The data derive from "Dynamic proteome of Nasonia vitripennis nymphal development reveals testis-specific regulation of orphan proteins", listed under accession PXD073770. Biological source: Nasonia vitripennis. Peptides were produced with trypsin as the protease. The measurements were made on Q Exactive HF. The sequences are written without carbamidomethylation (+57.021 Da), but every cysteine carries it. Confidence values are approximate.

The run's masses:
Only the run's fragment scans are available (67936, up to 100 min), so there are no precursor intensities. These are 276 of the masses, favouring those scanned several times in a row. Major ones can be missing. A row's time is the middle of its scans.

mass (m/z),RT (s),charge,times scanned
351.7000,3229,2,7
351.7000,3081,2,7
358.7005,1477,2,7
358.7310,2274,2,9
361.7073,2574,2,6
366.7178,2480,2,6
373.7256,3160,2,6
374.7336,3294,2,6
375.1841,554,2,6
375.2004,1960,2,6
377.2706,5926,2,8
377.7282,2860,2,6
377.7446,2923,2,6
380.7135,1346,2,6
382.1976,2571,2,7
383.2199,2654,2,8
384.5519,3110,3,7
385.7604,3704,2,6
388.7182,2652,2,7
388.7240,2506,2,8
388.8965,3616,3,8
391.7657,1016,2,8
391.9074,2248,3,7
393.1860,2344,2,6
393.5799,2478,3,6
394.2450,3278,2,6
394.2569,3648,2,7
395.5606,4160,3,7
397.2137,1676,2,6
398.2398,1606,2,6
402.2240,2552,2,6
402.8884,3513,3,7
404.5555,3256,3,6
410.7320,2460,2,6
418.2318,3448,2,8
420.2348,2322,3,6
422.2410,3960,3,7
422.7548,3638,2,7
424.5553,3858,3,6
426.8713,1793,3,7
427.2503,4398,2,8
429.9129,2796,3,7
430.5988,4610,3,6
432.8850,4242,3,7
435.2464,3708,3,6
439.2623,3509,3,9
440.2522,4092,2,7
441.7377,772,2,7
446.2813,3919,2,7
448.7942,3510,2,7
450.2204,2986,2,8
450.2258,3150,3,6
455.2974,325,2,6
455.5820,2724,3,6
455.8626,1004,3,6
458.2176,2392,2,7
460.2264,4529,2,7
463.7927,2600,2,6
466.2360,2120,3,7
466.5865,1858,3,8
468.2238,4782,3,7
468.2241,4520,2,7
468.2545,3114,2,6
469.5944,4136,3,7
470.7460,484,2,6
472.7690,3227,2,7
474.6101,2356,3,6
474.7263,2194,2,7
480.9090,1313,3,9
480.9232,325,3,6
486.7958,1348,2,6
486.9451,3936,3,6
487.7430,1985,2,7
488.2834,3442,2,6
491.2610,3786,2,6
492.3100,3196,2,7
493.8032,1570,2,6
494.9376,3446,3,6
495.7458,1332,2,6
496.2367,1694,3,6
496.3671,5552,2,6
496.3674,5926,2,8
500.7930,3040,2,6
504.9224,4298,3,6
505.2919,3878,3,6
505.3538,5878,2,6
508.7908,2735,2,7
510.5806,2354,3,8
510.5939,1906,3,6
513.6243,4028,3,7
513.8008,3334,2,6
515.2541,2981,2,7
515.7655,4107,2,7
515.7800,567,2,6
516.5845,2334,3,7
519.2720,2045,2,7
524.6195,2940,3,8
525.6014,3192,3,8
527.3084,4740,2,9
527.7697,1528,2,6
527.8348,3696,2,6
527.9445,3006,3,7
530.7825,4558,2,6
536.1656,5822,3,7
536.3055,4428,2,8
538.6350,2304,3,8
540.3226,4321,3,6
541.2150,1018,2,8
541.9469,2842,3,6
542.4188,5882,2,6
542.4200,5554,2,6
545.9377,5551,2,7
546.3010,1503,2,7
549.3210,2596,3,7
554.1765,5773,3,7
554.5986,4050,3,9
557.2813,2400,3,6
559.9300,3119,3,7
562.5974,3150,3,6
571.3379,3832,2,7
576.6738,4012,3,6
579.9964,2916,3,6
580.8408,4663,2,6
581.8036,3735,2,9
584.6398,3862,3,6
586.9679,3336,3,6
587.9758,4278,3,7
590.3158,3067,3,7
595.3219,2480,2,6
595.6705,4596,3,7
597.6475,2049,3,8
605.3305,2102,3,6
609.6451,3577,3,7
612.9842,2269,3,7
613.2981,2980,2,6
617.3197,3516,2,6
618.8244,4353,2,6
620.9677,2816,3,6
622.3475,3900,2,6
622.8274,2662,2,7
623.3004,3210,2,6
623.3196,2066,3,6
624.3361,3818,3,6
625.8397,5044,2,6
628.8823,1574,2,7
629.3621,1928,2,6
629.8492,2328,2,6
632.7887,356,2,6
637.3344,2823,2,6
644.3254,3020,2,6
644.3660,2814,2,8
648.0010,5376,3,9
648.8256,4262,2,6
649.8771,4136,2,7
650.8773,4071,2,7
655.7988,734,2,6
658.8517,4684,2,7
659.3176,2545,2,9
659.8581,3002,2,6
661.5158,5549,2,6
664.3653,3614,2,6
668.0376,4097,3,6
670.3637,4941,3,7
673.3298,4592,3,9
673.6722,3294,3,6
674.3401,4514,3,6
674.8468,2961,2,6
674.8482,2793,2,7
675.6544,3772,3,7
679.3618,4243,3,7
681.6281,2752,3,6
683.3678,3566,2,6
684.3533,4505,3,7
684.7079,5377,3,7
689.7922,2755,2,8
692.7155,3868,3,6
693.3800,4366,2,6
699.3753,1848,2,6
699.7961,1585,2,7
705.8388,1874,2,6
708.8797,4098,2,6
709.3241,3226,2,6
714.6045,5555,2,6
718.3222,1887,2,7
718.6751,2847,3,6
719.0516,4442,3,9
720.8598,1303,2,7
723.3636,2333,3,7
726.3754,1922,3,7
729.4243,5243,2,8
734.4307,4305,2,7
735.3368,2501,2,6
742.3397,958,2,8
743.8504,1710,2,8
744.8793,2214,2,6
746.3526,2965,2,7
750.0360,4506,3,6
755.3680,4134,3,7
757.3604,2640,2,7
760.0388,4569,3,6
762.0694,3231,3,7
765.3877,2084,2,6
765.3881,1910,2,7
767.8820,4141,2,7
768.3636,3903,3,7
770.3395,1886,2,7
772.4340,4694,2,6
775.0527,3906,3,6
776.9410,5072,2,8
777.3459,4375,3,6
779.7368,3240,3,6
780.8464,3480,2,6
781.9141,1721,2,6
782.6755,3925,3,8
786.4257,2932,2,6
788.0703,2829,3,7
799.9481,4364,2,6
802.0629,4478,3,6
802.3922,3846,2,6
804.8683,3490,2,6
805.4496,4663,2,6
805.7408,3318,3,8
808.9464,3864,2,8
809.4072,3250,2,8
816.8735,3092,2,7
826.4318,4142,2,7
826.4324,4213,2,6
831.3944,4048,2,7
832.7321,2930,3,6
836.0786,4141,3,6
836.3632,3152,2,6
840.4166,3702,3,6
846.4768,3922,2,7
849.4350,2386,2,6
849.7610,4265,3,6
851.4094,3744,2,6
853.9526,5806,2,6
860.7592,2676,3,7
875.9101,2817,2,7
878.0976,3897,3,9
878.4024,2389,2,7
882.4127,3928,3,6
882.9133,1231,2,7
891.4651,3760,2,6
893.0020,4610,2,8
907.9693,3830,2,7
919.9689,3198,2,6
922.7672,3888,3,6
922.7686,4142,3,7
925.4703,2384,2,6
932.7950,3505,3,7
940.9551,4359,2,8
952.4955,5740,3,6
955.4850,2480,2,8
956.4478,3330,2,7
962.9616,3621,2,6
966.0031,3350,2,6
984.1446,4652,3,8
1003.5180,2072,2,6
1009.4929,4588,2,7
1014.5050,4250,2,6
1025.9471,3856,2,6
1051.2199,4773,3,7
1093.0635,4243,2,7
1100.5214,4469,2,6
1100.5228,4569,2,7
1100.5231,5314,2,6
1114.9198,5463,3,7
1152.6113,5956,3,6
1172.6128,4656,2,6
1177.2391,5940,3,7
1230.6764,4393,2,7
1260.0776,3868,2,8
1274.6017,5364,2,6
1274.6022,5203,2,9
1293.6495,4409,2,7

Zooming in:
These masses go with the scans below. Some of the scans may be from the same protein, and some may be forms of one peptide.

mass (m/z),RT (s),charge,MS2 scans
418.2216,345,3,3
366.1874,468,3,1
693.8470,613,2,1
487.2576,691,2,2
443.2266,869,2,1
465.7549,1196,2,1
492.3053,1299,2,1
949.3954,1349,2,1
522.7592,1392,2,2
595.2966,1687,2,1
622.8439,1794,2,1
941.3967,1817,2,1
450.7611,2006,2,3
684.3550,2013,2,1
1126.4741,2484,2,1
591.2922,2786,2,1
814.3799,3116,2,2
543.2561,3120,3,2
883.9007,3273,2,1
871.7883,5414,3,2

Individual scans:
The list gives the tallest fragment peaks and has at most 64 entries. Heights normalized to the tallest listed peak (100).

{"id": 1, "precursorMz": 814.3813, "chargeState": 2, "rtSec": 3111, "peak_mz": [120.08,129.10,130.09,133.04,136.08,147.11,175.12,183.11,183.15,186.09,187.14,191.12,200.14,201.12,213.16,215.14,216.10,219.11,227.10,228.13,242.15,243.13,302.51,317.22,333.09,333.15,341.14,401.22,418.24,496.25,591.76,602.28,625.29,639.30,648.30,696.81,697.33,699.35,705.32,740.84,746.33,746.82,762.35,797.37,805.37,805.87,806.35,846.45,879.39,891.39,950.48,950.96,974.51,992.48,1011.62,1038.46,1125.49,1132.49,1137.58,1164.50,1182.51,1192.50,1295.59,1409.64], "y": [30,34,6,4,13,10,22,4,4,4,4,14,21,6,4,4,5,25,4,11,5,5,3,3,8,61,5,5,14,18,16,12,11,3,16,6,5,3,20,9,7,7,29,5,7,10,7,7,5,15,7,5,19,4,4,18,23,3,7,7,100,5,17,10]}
Best match: FANIGSFEHEYGTR
ID confidence: 99%
Peak assignments: y_1 175.12, y_4 496.25, y_5 625.29, y_6 762.35, y_7 891.39, y_8 1038.46, y_9 1125.49, y_10 1182.51, y_10++ 591.76, y_12 1409.64, y_12++ 705.32, y_13++ 740.84, b_2 219.11, b_3 333.15, b_10 1132.49, y_10-H2O 1164.50, y_11-H2O++ 639.30, y_12-NH3++ 696.81, a_2 191.12, precursor-H2O++ 805.37, precursor-NH3++ 805.87, int. AN 186.09, int. NI-CO 200.14, int. NI 228.13, Imm-F 120.08, Imm-Y 136.08

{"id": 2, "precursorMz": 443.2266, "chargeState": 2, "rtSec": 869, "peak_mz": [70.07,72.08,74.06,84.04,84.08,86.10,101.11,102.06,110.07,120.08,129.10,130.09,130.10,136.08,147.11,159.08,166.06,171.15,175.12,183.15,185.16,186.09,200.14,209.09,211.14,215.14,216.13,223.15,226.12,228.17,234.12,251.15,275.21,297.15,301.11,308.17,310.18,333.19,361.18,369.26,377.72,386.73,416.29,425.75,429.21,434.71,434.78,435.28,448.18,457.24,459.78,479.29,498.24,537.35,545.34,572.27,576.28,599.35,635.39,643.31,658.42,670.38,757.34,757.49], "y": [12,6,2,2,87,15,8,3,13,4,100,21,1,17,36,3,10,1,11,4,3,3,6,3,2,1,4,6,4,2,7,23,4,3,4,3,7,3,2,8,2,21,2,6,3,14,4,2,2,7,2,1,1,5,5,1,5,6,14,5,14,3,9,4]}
Best match: KNADFYK
ID confidence: 99%
Peak assignments: y_1 147.11, y_2 310.18, y_3 457.24, y_4 572.27, y_5 643.31, y_6 757.34, b_4 429.21, b_5 576.28, y_1-H2O 129.10, y_1-NH3 130.09, b_2-NH3 226.12, b_3-NH3 297.15, a_1 101.11, precursor-NH3++ 434.71, int. NAD 301.11, int. NADF 448.18, Imm-K-NH3 84.08, Imm-F 120.08, Imm-Y 136.08

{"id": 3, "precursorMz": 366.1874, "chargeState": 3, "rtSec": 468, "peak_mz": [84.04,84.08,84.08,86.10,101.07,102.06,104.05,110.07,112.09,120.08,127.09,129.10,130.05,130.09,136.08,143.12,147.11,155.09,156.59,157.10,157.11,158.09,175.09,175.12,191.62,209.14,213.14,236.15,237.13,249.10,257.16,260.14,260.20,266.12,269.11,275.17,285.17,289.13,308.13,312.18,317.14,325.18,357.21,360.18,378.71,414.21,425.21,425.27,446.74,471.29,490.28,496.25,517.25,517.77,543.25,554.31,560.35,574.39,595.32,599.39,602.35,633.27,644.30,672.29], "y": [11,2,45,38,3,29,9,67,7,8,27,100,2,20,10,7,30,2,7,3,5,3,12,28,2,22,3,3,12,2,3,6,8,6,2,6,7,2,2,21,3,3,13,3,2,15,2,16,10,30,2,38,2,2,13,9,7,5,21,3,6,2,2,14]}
Best match: RQEEELHR
ID confidence: 99%
Peak assignments: y_1 175.12, y_2 312.18, y_2++ 156.59, y_3 425.27, y_3++ 213.14, y_4 554.31, b_2 285.17, b_3 414.21, b_4 543.25, b_5 672.29, y_1-H2O 157.11, y_1-NH3 158.09, a_5 644.30, precursor-H2O+++ 360.18, Imm-E-H2O 84.04, Imm-L/I 86.10, Imm-Q 101.07, Imm-E 102.06, Imm-H 110.07, Imm-R-NH3 112.09, y_2++ M+1 157.10

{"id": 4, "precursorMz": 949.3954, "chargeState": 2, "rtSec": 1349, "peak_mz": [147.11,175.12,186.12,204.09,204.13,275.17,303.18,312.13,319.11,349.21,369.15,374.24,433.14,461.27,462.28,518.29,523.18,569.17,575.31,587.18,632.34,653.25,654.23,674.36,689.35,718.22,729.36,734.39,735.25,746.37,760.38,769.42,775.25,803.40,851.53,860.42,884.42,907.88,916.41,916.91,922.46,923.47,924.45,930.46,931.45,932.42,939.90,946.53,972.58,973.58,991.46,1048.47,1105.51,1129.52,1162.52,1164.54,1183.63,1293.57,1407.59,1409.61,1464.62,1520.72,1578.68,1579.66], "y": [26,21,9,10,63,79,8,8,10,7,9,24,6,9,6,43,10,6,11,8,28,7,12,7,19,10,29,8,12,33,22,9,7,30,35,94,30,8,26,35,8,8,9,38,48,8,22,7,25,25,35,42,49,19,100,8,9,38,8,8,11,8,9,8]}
Best match: GGGM[+15.9949]GGGNMGGGMGGGGGGGSVAGK isolated at M+1
ID confidence: 99%
Peak assignments: y_1 147.11, y_2 204.13, y_3 275.17, y_4 374.24, y_5 461.27, y_6 518.29, y_7 575.31, y_8 632.34, y_9 689.35, y_10 746.37, y_11 803.40, y_12 860.42, y_13 991.46, y_14 1048.47, y_15 1105.51, y_16 1162.52, y_17 1293.57, y_18 1407.59, y_19 1464.62, y_21 1578.68, b_4 319.11, b_6 433.14, b_9 735.25, y_2-H2O 186.12, y_10-NH3 729.36, b_5-CH4SO 312.13, b_6-CH4SO 369.15, b_8-NH3 587.18, b_9-NH3 718.22, b_10-NH3 775.25, precursor-H2O++ 939.90

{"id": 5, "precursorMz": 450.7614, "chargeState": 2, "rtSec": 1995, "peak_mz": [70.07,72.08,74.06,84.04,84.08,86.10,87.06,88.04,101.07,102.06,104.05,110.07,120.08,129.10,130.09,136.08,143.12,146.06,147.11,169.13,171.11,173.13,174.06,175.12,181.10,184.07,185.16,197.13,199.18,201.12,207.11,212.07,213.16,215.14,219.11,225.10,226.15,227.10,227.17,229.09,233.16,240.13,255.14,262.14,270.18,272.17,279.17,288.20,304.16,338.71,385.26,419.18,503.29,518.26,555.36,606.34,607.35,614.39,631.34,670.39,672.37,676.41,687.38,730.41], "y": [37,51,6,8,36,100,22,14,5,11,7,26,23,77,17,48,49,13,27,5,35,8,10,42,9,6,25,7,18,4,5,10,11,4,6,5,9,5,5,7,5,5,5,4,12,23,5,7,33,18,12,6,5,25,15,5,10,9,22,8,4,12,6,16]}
Best match: AVVIVDER
ID confidence: 99%
Peak assignments: y_1 175.12, y_2 304.16, y_3 419.18, y_4 518.26, y_5 631.34, y_6 730.41, b_2 171.11, b_3 270.18, a_2 143.12, Imm-V 72.08, Imm-E-H2O 84.04, Imm-L/I 86.10, Imm-D 88.04, Imm-E 102.06

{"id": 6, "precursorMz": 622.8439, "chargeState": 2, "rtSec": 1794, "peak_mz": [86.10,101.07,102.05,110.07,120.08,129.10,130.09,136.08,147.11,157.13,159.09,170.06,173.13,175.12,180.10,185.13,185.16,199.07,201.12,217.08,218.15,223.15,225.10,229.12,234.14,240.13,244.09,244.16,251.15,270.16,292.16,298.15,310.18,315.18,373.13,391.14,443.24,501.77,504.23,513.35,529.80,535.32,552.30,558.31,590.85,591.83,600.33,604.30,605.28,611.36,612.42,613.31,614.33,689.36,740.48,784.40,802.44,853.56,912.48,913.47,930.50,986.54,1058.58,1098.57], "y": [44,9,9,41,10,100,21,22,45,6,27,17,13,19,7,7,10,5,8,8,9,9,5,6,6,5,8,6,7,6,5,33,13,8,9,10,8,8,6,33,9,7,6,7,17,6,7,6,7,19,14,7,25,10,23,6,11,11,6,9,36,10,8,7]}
Best match: WKQLHELYK
ID confidence: 99%
Peak assignments: y_1 147.11, y_2 310.18, y_4 552.30, y_5 689.36, y_6 802.44, y_7 930.50, y_8 1058.58, y_8++ 529.80, b_2 315.18, b_3 443.24, b_8 1098.57, y_1-H2O 129.10, y_1-NH3 130.09, y_2-H2O 292.16, y_7-H2O 912.48, y_7-NH3 913.47, b_2-NH3 298.15, precursor-NH3++ 614.33, int. LH-CO 223.15, int. LH 251.15, Imm-L/I 86.10, Imm-Q 101.07, Imm-E 102.05, Imm-H 110.07, Imm-Y 136.08, Imm-W 159.09

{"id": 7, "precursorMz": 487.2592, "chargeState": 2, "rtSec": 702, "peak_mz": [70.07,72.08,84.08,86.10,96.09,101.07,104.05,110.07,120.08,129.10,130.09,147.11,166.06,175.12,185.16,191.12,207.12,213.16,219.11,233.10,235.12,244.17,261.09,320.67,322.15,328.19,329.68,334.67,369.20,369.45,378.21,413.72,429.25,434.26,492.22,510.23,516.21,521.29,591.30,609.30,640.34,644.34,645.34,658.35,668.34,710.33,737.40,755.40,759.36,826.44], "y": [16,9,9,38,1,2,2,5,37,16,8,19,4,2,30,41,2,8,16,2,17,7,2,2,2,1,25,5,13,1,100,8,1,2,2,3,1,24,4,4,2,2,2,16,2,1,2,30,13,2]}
Best match: FAPHSSTVK
ID confidence: 99%
Peak assignments: y_1 147.11, y_4 434.26, y_5 521.29, y_6 658.35, y_6++ 329.68, y_7 755.40, y_7++ 378.21, y_8 826.44, y_8++ 413.72, b_2 219.11, y_1-H2O 129.10, y_1-NH3 130.09, y_6-H2O 640.34, y_6-H2O++ 320.67, y_7-H2O 737.40, y_7-H2O++ 369.20, b_7-H2O 710.33, a_2 191.12, int. PH-CO 207.12, int. PH 235.12, int. PHS 322.15, int. PHSST 510.23, int. PHSSTV 609.30, Imm-P 70.07, Imm-V 72.08, Imm-K-NH3 84.08, Imm-H 110.07, Imm-F 120.08
Further peaks fit a co-eluting peptide: IVDSQGQPK, charge 2, m/z 486.26; its peaks: b_2 213.16, y_2 244.17, b_3 328.19, y_4 429.25, y_6 644.34, y_7 759.36

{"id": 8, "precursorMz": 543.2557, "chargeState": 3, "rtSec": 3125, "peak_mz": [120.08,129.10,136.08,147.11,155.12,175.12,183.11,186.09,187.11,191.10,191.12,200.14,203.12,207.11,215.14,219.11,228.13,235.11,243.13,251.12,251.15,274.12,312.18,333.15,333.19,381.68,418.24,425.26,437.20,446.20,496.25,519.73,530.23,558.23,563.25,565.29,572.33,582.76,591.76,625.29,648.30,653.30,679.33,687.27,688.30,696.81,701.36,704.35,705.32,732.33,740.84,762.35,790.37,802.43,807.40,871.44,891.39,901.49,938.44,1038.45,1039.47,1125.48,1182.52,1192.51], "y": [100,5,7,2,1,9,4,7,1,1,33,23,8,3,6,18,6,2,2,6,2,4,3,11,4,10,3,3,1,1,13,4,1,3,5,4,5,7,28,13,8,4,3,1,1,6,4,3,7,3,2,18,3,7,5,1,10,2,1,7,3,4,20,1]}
Same neutral mass as scan 1, at another charge and at about the same time. The peaks in common include that scan's y_5, y_6, y_7, y_8, y_10, y_10++, y_12++ and y_13++.
Best match: FANIGSFEHEYGTR
ID confidence: 99%
Peak assignments: y_1 175.12, y_3 333.19, y_4 496.25, y_5 625.29, y_6 762.35, y_6++ 381.68, y_7 891.39, y_7++ 446.20, y_8 1038.45, y_8++ 519.73, y_9++ 563.25, y_10 1182.52, y_10++ 591.76, y_11++ 648.30, y_12++ 705.32, y_13++ 740.84, b_2 219.11, b_3 333.15, y_7-H2O++ 437.20, y_10-H2O++ 582.76, y_12-NH3++ 696.81, y_13-NH3++ 732.33, a_2 191.12, int. AN 186.09, int. NI-CO 200.14, int. SF-CO 207.11, int. NI 228.13, int. SF 235.11, Imm-F 120.08, Imm-Y 136.08

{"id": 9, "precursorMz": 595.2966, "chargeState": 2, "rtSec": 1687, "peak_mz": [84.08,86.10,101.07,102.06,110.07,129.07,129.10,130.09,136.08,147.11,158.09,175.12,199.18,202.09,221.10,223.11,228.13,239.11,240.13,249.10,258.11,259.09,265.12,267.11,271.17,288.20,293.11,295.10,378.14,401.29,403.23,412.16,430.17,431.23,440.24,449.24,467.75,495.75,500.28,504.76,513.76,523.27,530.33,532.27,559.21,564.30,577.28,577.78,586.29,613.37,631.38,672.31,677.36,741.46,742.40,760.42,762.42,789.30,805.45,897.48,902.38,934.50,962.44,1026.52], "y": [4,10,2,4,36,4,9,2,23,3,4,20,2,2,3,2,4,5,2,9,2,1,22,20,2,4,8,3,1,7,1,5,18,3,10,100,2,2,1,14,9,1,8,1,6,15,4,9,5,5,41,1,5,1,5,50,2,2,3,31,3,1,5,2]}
Best match: YEHETELLR
ID confidence: 99%
Peak assignments: y_1 175.12, y_2 288.20, y_3 401.29, y_4 530.33, y_5 631.38, y_6 760.42, y_7 897.48, y_7++ 449.24, y_8 1026.52, y_8++ 513.76, b_2 293.11, b_3 430.17, b_4 559.21, b_6 789.30, y_1-NH3 158.09, y_2-NH3 271.17, y_5-H2O 613.37, y_6-H2O 742.40, y_7-H2O++ 440.24, y_8-H2O++ 504.76, b_3-H2O 412.16, a_2 265.12, precursor-H2O++ 586.29, int. EH-CO 239.11, int. EH-H2O 249.10, int. EH 267.11, Imm-L/I 86.10, Imm-E 102.06, Imm-H 110.07, Imm-Y 136.08

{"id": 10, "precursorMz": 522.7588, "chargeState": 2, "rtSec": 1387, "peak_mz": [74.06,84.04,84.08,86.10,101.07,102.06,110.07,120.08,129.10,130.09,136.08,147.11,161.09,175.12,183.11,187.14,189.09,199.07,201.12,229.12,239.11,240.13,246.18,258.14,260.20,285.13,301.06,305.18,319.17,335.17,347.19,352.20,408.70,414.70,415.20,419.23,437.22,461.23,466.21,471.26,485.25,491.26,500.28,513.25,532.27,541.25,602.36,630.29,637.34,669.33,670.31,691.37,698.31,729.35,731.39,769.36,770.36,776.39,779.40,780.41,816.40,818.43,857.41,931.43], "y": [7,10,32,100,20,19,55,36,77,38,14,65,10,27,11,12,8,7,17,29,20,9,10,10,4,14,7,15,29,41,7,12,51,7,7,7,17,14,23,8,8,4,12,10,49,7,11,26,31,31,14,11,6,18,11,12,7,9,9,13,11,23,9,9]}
Best match: LDFHANAEK
ID confidence: 99%
Peak assignments: y_1 147.11, y_3 347.19, y_4 461.23, y_5 532.27, y_6 669.33, y_6++ 335.17, y_7 816.40, y_7++ 408.70, y_8 931.43, y_8++ 466.21, b_2 229.12, b_4 513.25, b_6 698.31, b_7 769.36, y_1-H2O 129.10, y_1-NH3 130.09, y_2-H2O 258.14, a_2 201.12, a_4 485.25, int. FH 285.13, Imm-E-H2O 84.04, Imm-K-NH3 84.08, Imm-L/I 86.10, Imm-E 102.06, Imm-H 110.07, Imm-F 120.08

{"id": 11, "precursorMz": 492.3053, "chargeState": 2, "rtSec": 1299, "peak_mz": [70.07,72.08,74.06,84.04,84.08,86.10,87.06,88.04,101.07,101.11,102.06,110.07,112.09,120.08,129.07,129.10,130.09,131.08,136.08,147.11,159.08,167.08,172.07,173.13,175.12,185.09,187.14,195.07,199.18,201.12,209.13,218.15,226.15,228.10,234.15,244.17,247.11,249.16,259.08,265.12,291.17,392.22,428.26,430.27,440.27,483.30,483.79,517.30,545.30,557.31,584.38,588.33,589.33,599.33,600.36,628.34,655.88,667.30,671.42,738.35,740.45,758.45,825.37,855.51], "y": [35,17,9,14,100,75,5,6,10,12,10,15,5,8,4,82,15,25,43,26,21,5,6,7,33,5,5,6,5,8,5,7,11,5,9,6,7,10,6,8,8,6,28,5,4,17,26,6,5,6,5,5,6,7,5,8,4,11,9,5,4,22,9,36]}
Best match: KPSAQLALR
ID confidence: 99%
Peak assignments: y_1 175.12, y_6 671.42, y_7 758.45, y_8 855.51, y_8++ 428.26, b_2 226.15, b_2-NH3 209.13, a_1 101.11, precursor-H2O++ 483.30, precursor-NH3++ 483.79, Imm-P 70.07, Imm-Q-NH3 84.04, Imm-K-NH3 84.08, Imm-L/I 86.10, Imm-Q 101.07, Imm-R-NH3 112.09

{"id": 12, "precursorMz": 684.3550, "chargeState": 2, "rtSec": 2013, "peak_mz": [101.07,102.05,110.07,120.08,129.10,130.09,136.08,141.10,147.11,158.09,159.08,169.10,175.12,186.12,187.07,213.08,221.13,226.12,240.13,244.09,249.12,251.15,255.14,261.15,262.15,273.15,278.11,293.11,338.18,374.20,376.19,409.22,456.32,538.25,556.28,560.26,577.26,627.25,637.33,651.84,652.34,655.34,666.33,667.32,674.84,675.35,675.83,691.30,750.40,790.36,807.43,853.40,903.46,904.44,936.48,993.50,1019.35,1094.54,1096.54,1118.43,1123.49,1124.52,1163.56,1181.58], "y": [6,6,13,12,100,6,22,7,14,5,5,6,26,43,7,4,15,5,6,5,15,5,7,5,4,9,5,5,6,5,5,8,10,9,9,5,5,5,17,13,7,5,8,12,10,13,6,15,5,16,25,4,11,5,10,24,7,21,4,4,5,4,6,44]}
Best match: GKSTGEGIVEFSR isolated at M+1
ID confidence: 99%
Peak assignments: y_1 175.12, y_2 262.15, y_3 409.22, y_4 538.25, y_5 637.33, y_7 807.43, y_8 936.48, y_9 993.50, y_10 1094.54, y_11 1181.58, y_12++ 655.34, b_2 186.12, b_3 273.15, b_4 374.20, b_6 560.26, y_1-NH3 158.09, y_11-H2O 1163.56, b_2-NH3 169.10, b_3-H2O 255.14, precursor-H2O++ 674.84, precursor-NH3++ 675.35, int. TG 159.08, int. GE 187.07, int. GEG 244.09, Imm-E 102.05, Imm-F 120.08

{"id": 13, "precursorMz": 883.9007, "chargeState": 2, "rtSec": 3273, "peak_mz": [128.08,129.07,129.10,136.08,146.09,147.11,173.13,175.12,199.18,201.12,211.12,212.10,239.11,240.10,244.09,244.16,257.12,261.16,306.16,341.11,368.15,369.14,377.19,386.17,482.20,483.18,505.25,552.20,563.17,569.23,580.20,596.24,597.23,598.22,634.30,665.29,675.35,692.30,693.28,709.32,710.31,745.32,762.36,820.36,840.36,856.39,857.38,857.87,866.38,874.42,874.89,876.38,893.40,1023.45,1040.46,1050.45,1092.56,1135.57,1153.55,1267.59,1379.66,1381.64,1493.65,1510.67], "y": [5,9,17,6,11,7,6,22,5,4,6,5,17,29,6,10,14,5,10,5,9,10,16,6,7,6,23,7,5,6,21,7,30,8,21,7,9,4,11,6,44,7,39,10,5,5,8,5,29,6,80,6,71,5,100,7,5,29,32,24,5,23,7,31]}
Best match: QQENNLFMQEQAMR
ID confidence: 99%
Peak assignments: y_1 175.12, y_2 306.16, y_3 377.19, y_4 505.25, y_5 634.30, y_6 762.36, y_7 893.40, y_8 1040.46, y_9 1153.55, y_10 1267.59, y_11 1381.64, y_12 1510.67, b_2 257.12, b_3 386.17, y_7-NH3 876.38, y_8-NH3 1023.45, y_12-NH3 1493.65, b_2-H2O 239.11, b_2-NH3 240.10, b_3-H2O 368.15, b_3-NH3 369.14, b_4-H2O 482.20, b_4-NH3 483.18, b_5-H2O 596.24, b_5-NH3 597.23, b_6-H2O 709.32, b_6-NH3 710.31, b_7-H2O 856.39, b_7-NH3 857.38, precursor-H2O++ 874.89, int. EN 244.09

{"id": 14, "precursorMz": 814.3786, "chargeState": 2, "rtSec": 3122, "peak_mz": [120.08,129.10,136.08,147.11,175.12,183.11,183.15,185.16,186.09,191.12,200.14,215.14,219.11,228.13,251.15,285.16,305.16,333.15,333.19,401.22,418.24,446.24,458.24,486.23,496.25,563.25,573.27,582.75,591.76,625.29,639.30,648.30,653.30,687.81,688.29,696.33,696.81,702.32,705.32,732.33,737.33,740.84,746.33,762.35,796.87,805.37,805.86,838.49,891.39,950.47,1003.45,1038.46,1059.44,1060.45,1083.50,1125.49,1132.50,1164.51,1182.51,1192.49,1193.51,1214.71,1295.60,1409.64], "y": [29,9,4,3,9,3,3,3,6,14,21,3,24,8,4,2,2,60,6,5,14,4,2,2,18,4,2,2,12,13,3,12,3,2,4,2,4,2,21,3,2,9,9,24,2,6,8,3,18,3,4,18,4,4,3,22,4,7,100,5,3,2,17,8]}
Same neutral mass as scan 8, at another charge and at about the same time. The peaks in common include scan 8's y_7, y_8, y_9++, y_10, y_10++, y_11++, y_12++ and y_13++.
Best match: FANIGSFEHEYGTR
ID confidence: 99%
Peak assignments: y_1 175.12, y_3 333.19, y_4 496.25, y_5 625.29, y_6 762.35, y_7 891.39, y_8 1038.46, y_9 1125.49, y_9++ 563.25, y_10 1182.51, y_10++ 591.76, y_11 1295.60, y_11++ 648.30, y_12 1409.64, y_12++ 705.32, y_13++ 740.84, b_2 219.11, b_3 333.15, b_4 446.24, b_10 1132.50, y_10-H2O 1164.51, y_10-H2O++ 582.75, y_11-H2O++ 639.30, y_12-H2O++ 696.33, y_12-NH3++ 696.81, y_13-NH3++ 732.33, b_5-NH3 486.23, b_6-NH3 573.27, a_2 191.12, a_3 305.16, a_4 418.24, precursor-H2O++ 805.37, precursor-NH3++ 805.86, int. AN 186.09, int. NI-CO 200.14, int. NI 228.13, int. NIG 285.16, Imm-F 120.08, Imm-Y 136.08

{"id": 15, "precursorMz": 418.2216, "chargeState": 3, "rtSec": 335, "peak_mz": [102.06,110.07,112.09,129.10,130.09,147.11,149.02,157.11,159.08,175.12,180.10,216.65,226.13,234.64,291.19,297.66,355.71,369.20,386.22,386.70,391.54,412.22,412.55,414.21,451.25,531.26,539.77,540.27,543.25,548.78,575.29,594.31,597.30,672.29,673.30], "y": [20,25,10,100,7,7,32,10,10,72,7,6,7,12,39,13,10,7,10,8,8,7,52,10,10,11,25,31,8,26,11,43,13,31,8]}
Against scan 3, the neutral mass is about 156.10 Da heavier. The peaks in common include scan 3's b_3, b_4, b_5 and y_1. Shifted by that mass, divided by the ion's charge: scan 3's y_2++ to 234.64 (y_3++ here), y_3++ to 291.19 (y_4++ here).
Best match: RQEEELHRR
ID confidence: 99%
Peak assignments: y_1 175.12, y_3++ 234.64, y_4++ 291.19, y_5++ 355.71, y_8++ 548.78, b_3 414.21, b_4 543.25, b_5 672.29, b_8++ 539.77, y_1-H2O 157.11, y_3-NH3 451.25, y_3-NH3++ 226.13, y_8-NH3++ 540.27, b_8-NH3++ 531.26, a_3 386.22, precursor-H2O+++ 412.22, precursor-NH3+++ 412.55, Imm-E 102.06, Imm-H 110.07, Imm-R-NH3 112.09

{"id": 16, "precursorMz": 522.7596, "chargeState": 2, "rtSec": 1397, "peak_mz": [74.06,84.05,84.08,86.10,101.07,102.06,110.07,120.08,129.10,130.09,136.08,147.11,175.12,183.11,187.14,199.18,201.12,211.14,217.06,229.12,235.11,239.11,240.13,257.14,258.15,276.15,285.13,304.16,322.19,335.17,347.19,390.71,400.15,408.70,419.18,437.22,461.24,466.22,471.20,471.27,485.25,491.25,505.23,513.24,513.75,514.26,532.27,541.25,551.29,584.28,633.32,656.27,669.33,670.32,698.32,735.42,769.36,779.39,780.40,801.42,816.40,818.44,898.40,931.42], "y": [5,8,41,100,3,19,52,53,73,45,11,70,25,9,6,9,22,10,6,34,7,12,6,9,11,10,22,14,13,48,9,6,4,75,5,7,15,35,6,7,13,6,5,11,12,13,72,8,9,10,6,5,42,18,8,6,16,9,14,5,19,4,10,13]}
Same precursor as scan 10 and at about the same time. The peaks in common include that scan's y_4, y_5, y_6, y_6++, y_7, y_7++, y_8 and y_8++.
Best match: LDFHANAEK
ID confidence: 99%
Peak assignments: y_1 147.11, y_2 276.15, y_3 347.19, y_4 461.24, y_5 532.27, y_6 669.33, y_6++ 335.17, y_7 816.40, y_7++ 408.70, y_8 931.42, y_8++ 466.22, b_2 229.12, b_4 513.24, b_5 584.28, b_6 698.32, b_7 769.36, b_8 898.40, y_1-H2O 129.10, y_1-NH3 130.09, y_2-H2O 258.15, a_2 201.12, a_4 485.25, precursor-H2O++ 513.75, int. FH-CO 257.14, int. FH 285.13, int. DFHA 471.20, Imm-E-H2O 84.05, Imm-K-NH3 84.08, Imm-L/I 86.10, Imm-E 102.06, Imm-H 110.07, Imm-F 120.08, precursor-H2O++ M+1 514.26

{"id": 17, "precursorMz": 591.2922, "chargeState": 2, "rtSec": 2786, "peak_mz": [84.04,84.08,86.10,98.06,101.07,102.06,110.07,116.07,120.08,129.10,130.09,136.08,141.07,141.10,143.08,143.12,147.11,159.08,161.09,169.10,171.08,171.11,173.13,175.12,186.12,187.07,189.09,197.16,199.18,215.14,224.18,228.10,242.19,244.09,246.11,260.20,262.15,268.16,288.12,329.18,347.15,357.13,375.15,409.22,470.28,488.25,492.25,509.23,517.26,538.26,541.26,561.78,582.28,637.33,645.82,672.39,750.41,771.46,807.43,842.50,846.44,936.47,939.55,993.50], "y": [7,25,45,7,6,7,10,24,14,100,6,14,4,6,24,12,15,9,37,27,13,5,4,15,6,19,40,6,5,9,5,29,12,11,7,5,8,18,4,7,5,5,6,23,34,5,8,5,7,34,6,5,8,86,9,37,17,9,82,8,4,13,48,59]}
Best match: STGEGIVEFSR
ID confidence: 99%
Peak assignments: y_1 175.12, y_2 262.15, y_3 409.22, y_4 538.26, y_5 637.33, y_6 750.41, y_7 807.43, y_8 936.47, y_9 993.50, b_2 189.09, b_3 246.11, b_4 375.15, y_9-H2O++ 488.25, b_2-H2O 171.08, b_3-H2O 228.10, a_2 161.09, a_4 347.15, precursor-H2O++ 582.28, int. TG-H2O 141.07, int. GI-CO 143.12, int. TG 159.08, int. GI 171.11, int. GE 187.07, int. GEG 244.09, int. TGE 288.12, Imm-E-H2O 84.04, Imm-L/I 86.10, Imm-E 102.06, Imm-F 120.08

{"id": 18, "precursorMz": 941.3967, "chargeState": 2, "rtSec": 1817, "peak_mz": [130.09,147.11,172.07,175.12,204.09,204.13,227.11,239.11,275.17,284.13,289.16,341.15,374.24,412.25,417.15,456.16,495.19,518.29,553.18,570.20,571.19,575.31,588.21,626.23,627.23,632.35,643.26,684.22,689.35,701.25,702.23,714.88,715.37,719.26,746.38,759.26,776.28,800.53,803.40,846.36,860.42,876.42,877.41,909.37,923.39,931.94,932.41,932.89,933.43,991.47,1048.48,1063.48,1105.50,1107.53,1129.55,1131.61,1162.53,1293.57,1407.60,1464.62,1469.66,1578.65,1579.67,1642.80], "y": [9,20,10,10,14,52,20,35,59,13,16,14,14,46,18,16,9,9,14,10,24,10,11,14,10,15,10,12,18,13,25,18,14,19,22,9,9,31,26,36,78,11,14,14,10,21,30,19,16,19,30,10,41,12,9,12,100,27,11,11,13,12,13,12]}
Best match: GGGMGGGNMGGGMGGGGGGGSVAGK isolated at M+1
ID confidence: 99%
Peak assignments: y_1 147.11, y_2 204.13, y_3 275.17, y_4 374.24, y_6 518.29, y_7 575.31, y_9 689.35, y_10 746.38, y_11 803.40, y_12 860.42, y_13 991.47, y_14 1048.48, y_15 1105.50, y_16 1162.53, y_17 1293.57, y_18 1407.60, y_19 1464.62, b_3 172.07, b_6 417.15, b_9 719.26, b_10 776.28, y_1-NH3 130.09, y_22-H2O++ 846.36, b_7-H2O 456.16, b_8-H2O 570.20, b_8-NH3 571.19, b_9-H2O 701.25, b_9-NH3 702.23, b_10-NH3 759.26

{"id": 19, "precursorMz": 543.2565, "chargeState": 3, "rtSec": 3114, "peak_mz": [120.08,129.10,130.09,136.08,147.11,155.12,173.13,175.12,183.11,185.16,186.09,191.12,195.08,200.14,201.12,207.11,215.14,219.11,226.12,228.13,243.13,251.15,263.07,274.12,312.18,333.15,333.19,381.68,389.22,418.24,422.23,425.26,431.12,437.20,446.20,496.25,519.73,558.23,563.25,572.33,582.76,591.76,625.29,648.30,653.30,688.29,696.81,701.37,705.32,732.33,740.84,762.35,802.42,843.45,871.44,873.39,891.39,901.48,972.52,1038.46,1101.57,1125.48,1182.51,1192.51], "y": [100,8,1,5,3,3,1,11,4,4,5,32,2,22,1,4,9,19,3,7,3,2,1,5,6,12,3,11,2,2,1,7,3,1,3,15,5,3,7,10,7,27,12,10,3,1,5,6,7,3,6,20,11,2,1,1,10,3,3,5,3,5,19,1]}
Same neutral mass as scan 1, in a different charge state and at about the same time. The peaks in common include scan 1's y_5, y_6, y_7, y_8, y_10, y_10++, y_12++ and y_13++.
Best match: FANIGSFEHEYGTR
ID confidence: 99%
Peak assignments: y_1 175.12, y_3 333.19, y_4 496.25, y_5 625.29, y_6 762.35, y_6++ 381.68, y_7 891.39, y_7++ 446.20, y_8 1038.46, y_8++ 519.73, y_9++ 563.25, y_10 1182.51, y_10++ 591.76, y_11++ 648.30, y_12++ 705.32, y_13++ 740.84, b_2 219.11, b_3 333.15, y_7-H2O 873.39, y_7-H2O++ 437.20, y_10-H2O++ 582.76, y_12-NH3++ 696.81, y_13-NH3++ 732.33, a_2 191.12, int. AN 186.09, int. NI-CO 200.14, int. NI 228.13, Imm-F 120.08, Imm-Y 136.08

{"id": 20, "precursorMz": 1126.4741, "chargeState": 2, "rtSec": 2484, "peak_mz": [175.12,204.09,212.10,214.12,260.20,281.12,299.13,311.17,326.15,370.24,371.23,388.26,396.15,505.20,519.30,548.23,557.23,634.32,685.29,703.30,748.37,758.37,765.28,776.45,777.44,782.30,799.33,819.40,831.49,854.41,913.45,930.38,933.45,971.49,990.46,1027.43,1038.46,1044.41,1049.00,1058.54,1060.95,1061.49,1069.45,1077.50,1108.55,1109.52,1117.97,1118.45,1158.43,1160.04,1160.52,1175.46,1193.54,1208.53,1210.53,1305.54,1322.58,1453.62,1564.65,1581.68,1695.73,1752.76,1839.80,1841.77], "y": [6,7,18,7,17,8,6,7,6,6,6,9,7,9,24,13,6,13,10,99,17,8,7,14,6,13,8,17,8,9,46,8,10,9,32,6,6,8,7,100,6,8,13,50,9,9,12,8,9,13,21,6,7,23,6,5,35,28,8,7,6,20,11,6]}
Best match: GGPNSSGNQMNMSGNANDMQIK
ID confidence: 99%
Peak assignments: y_2 260.20, y_3 388.26, y_4 519.30, y_5 634.32, y_6 748.37, y_7 819.40, y_8 933.45, y_9 990.46, y_10 1077.50, y_11 1208.53, y_12 1322.58, y_13 1453.62, y_14 1581.68, y_15 1695.73, y_16 1752.76, y_17 1839.80, y_20++ 1069.45, b_3 212.10, b_4 326.15, b_7 557.23, b_9 799.33, b_10 930.38, b_11 1044.41, b_12 1175.46, y_3-H2O 370.24, y_3-NH3 371.23, y_12-NH3 1305.54, y_14-NH3 1564.65, y_20-NH3++ 1060.95, b_5-NH3 396.15, b_9-NH3 782.30, b_12-NH3 1158.43, precursor-NH3++ 1117.97, int. PNS-H2O 281.12, int. PNS 299.13

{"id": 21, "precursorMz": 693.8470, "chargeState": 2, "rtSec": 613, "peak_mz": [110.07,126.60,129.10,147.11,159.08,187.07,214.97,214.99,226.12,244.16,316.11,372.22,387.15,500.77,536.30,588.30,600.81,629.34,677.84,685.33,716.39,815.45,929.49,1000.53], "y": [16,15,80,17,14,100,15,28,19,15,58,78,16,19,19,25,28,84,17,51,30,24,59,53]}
Best match: GEEAANVKSEPQK
ID confidence: 99%
Peak assignments: y_1 147.11, y_3 372.22, y_5 588.30, y_6 716.39, y_7 815.45, y_8 929.49, y_9 1000.53, y_9++ 500.77, y_10++ 536.30, y_11++ 600.81, b_2 187.07, b_3 316.11, b_4 387.15, y_1-H2O 129.10, a_2 159.08, precursor-NH3++ 685.33, int. PQ 226.12

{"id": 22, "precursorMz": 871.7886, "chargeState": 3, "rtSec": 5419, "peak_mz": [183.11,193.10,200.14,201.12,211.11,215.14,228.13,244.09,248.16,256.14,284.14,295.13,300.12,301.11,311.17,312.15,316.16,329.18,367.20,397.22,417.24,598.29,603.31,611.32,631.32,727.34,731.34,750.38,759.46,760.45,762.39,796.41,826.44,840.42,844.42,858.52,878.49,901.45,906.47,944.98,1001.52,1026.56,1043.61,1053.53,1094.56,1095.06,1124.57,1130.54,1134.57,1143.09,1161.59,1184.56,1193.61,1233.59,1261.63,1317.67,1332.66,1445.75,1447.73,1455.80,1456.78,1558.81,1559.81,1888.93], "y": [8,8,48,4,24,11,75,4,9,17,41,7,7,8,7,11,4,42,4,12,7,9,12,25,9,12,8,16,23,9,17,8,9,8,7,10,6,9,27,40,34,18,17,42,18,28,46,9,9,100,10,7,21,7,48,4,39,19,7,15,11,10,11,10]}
Best match: NLTPWISNELLAHAFGVFGELER
ID confidence: 99%
Peak assignments: y_3 417.24, y_5 603.31, y_6 750.38, y_8 906.47, y_9 1053.53, y_10 1124.57, y_11 1261.63, y_11++ 631.32, y_12 1332.66, y_13 1445.75, y_14 1558.81, y_16++ 901.45, y_17 1888.93, y_17++ 944.98, y_18++ 1001.52, y_19++ 1094.56, y_20++ 1143.09, y_20+++ 762.39, y_21++ 1193.61, b_2 228.13, b_3 329.18, y_20-NH3++ 1134.57, b_2-NH3 211.11, b_3-H2O 311.17, b_3-NH3 312.15, a_2 200.14, int. IS-H2O 183.11, int. IS 201.12, int. LT 215.14, int. NE 244.09, int. PW-CO 256.14, int. PW 284.14, int. PWI 397.22, int. PWISNE 727.34, y_19++ M+1 1095.06, y_14 M+1 1559.81

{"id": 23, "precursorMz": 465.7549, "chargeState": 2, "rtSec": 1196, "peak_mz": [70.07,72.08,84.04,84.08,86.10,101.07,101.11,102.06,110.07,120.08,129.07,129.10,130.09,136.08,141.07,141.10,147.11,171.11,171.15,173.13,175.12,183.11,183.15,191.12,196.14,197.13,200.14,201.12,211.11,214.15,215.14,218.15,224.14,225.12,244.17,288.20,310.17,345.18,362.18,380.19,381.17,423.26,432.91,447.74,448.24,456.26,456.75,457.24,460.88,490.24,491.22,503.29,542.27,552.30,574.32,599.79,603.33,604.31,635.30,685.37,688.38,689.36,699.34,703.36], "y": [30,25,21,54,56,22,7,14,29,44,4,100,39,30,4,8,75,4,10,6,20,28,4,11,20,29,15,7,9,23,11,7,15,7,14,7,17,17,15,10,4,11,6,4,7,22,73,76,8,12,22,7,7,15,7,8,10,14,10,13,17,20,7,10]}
Against scan 6, this peptide measures about 314.18 Da lighter. Recurring here: that scan's y_1, y_2, y_4 and y_5.
Best match: QLHELYK
ID confidence: 99%
Peak assignments: y_1 147.11, y_2 310.17, y_3 423.26, y_4 552.30, y_5 689.36, y_5++ 345.18, y_1-H2O 129.10, y_1-NH3 130.09, b_2-H2O 224.14, b_2-NH3 225.12, b_3-NH3 362.18, b_4-H2O 490.24, b_4-NH3 491.22, b_5-H2O 603.33, b_5-NH3 604.31, a_1 101.07, a_2 214.15, precursor-H2O++ 456.75, precursor-NH3++ 457.24, int. LHE 380.19, Imm-E-H2O 84.04, Imm-K-NH3 84.08, Imm-L/I 86.10, Imm-K 101.11, Imm-E 102.06, Imm-H 110.07, Imm-Y 136.08

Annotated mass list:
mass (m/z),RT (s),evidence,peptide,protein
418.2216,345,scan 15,RQEEELHRR,RRM domain-containing protein (A0A7M7QUH8)
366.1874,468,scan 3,RQEEELHR,RRM domain-containing protein (A0A7M7QUH8)
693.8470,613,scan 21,GEEAANVKSEPQK,RRM domain-containing protein (A0A7M7QUH8)
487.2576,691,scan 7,FAPHSSTVK,RRM domain-containing protein (A0A7M7QUH8)
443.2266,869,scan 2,KNADFYK,RRM domain-containing protein (A0A7M7QUH8)
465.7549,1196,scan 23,QLHELYK,RRM domain-containing protein (A0A7M7QUH8)
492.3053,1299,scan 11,KPSAQLALR,RRM domain-containing protein (A0A7M7QUH8)
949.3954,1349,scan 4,GGGM[+15.9949]GGGNMGGGMGGGGGGGSVAGK isolated at M+1,RRM domain-containing protein (A0A7M7QUH8)
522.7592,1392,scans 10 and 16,LDFHANAEK,RRM domain-containing protein (A0A7M7QUH8)
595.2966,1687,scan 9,YEHETELLR,RRM domain-containing protein (A0A7M7QUH8)
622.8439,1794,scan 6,WKQLHELYK,RRM domain-containing protein (A0A7M7QUH8)
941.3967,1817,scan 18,GGGMGGGNMGGGMGGGGGGGSVAGK isolated at M+1,RRM domain-containing protein (A0A7M7QUH8)
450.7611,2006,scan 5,AVVIVDER,RRM domain-containing protein (A0A7M7QUH8)
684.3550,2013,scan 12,GKSTGEGIVEFSR isolated at M+1,RRM domain-containing protein (A0A7M7QUH8)
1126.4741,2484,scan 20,GGPNSSGNQMNMSGNANDMQIK,RRM domain-containing protein (A0A7M7QUH8)
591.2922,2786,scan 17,STGEGIVEFSR,RRM domain-containing protein (A0A7M7QUH8)
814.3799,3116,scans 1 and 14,FANIGSFEHEYGTR,RRM domain-containing protein (A0A7M7QUH8)
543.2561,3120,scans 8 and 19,FANIGSFEHEYGTR,RRM domain-containing protein (A0A7M7QUH8)
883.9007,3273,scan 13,QQENNLFMQEQAMR,RRM domain-containing protein (A0A7M7QUH8)
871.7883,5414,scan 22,NLTPWISNELLAHAFGVFGELER,RRM domain-containing protein (A0A7M7QUH8)

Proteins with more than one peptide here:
- Scans 1, 2, 3, 4, 5, 6, 7, 8, 9, 10, 11, 12, 13, 14, 15, 16, 17, 18, 19, 20, 21, 22 and 23: 18 peptides of RRM domain-containing protein (A0A7M7QUH8). These scans cover residues 2-14, 96-117, 256-264, 283-291, 294-346, 384-390, 398-420, 446-454 and 502-549 of its 646 residues.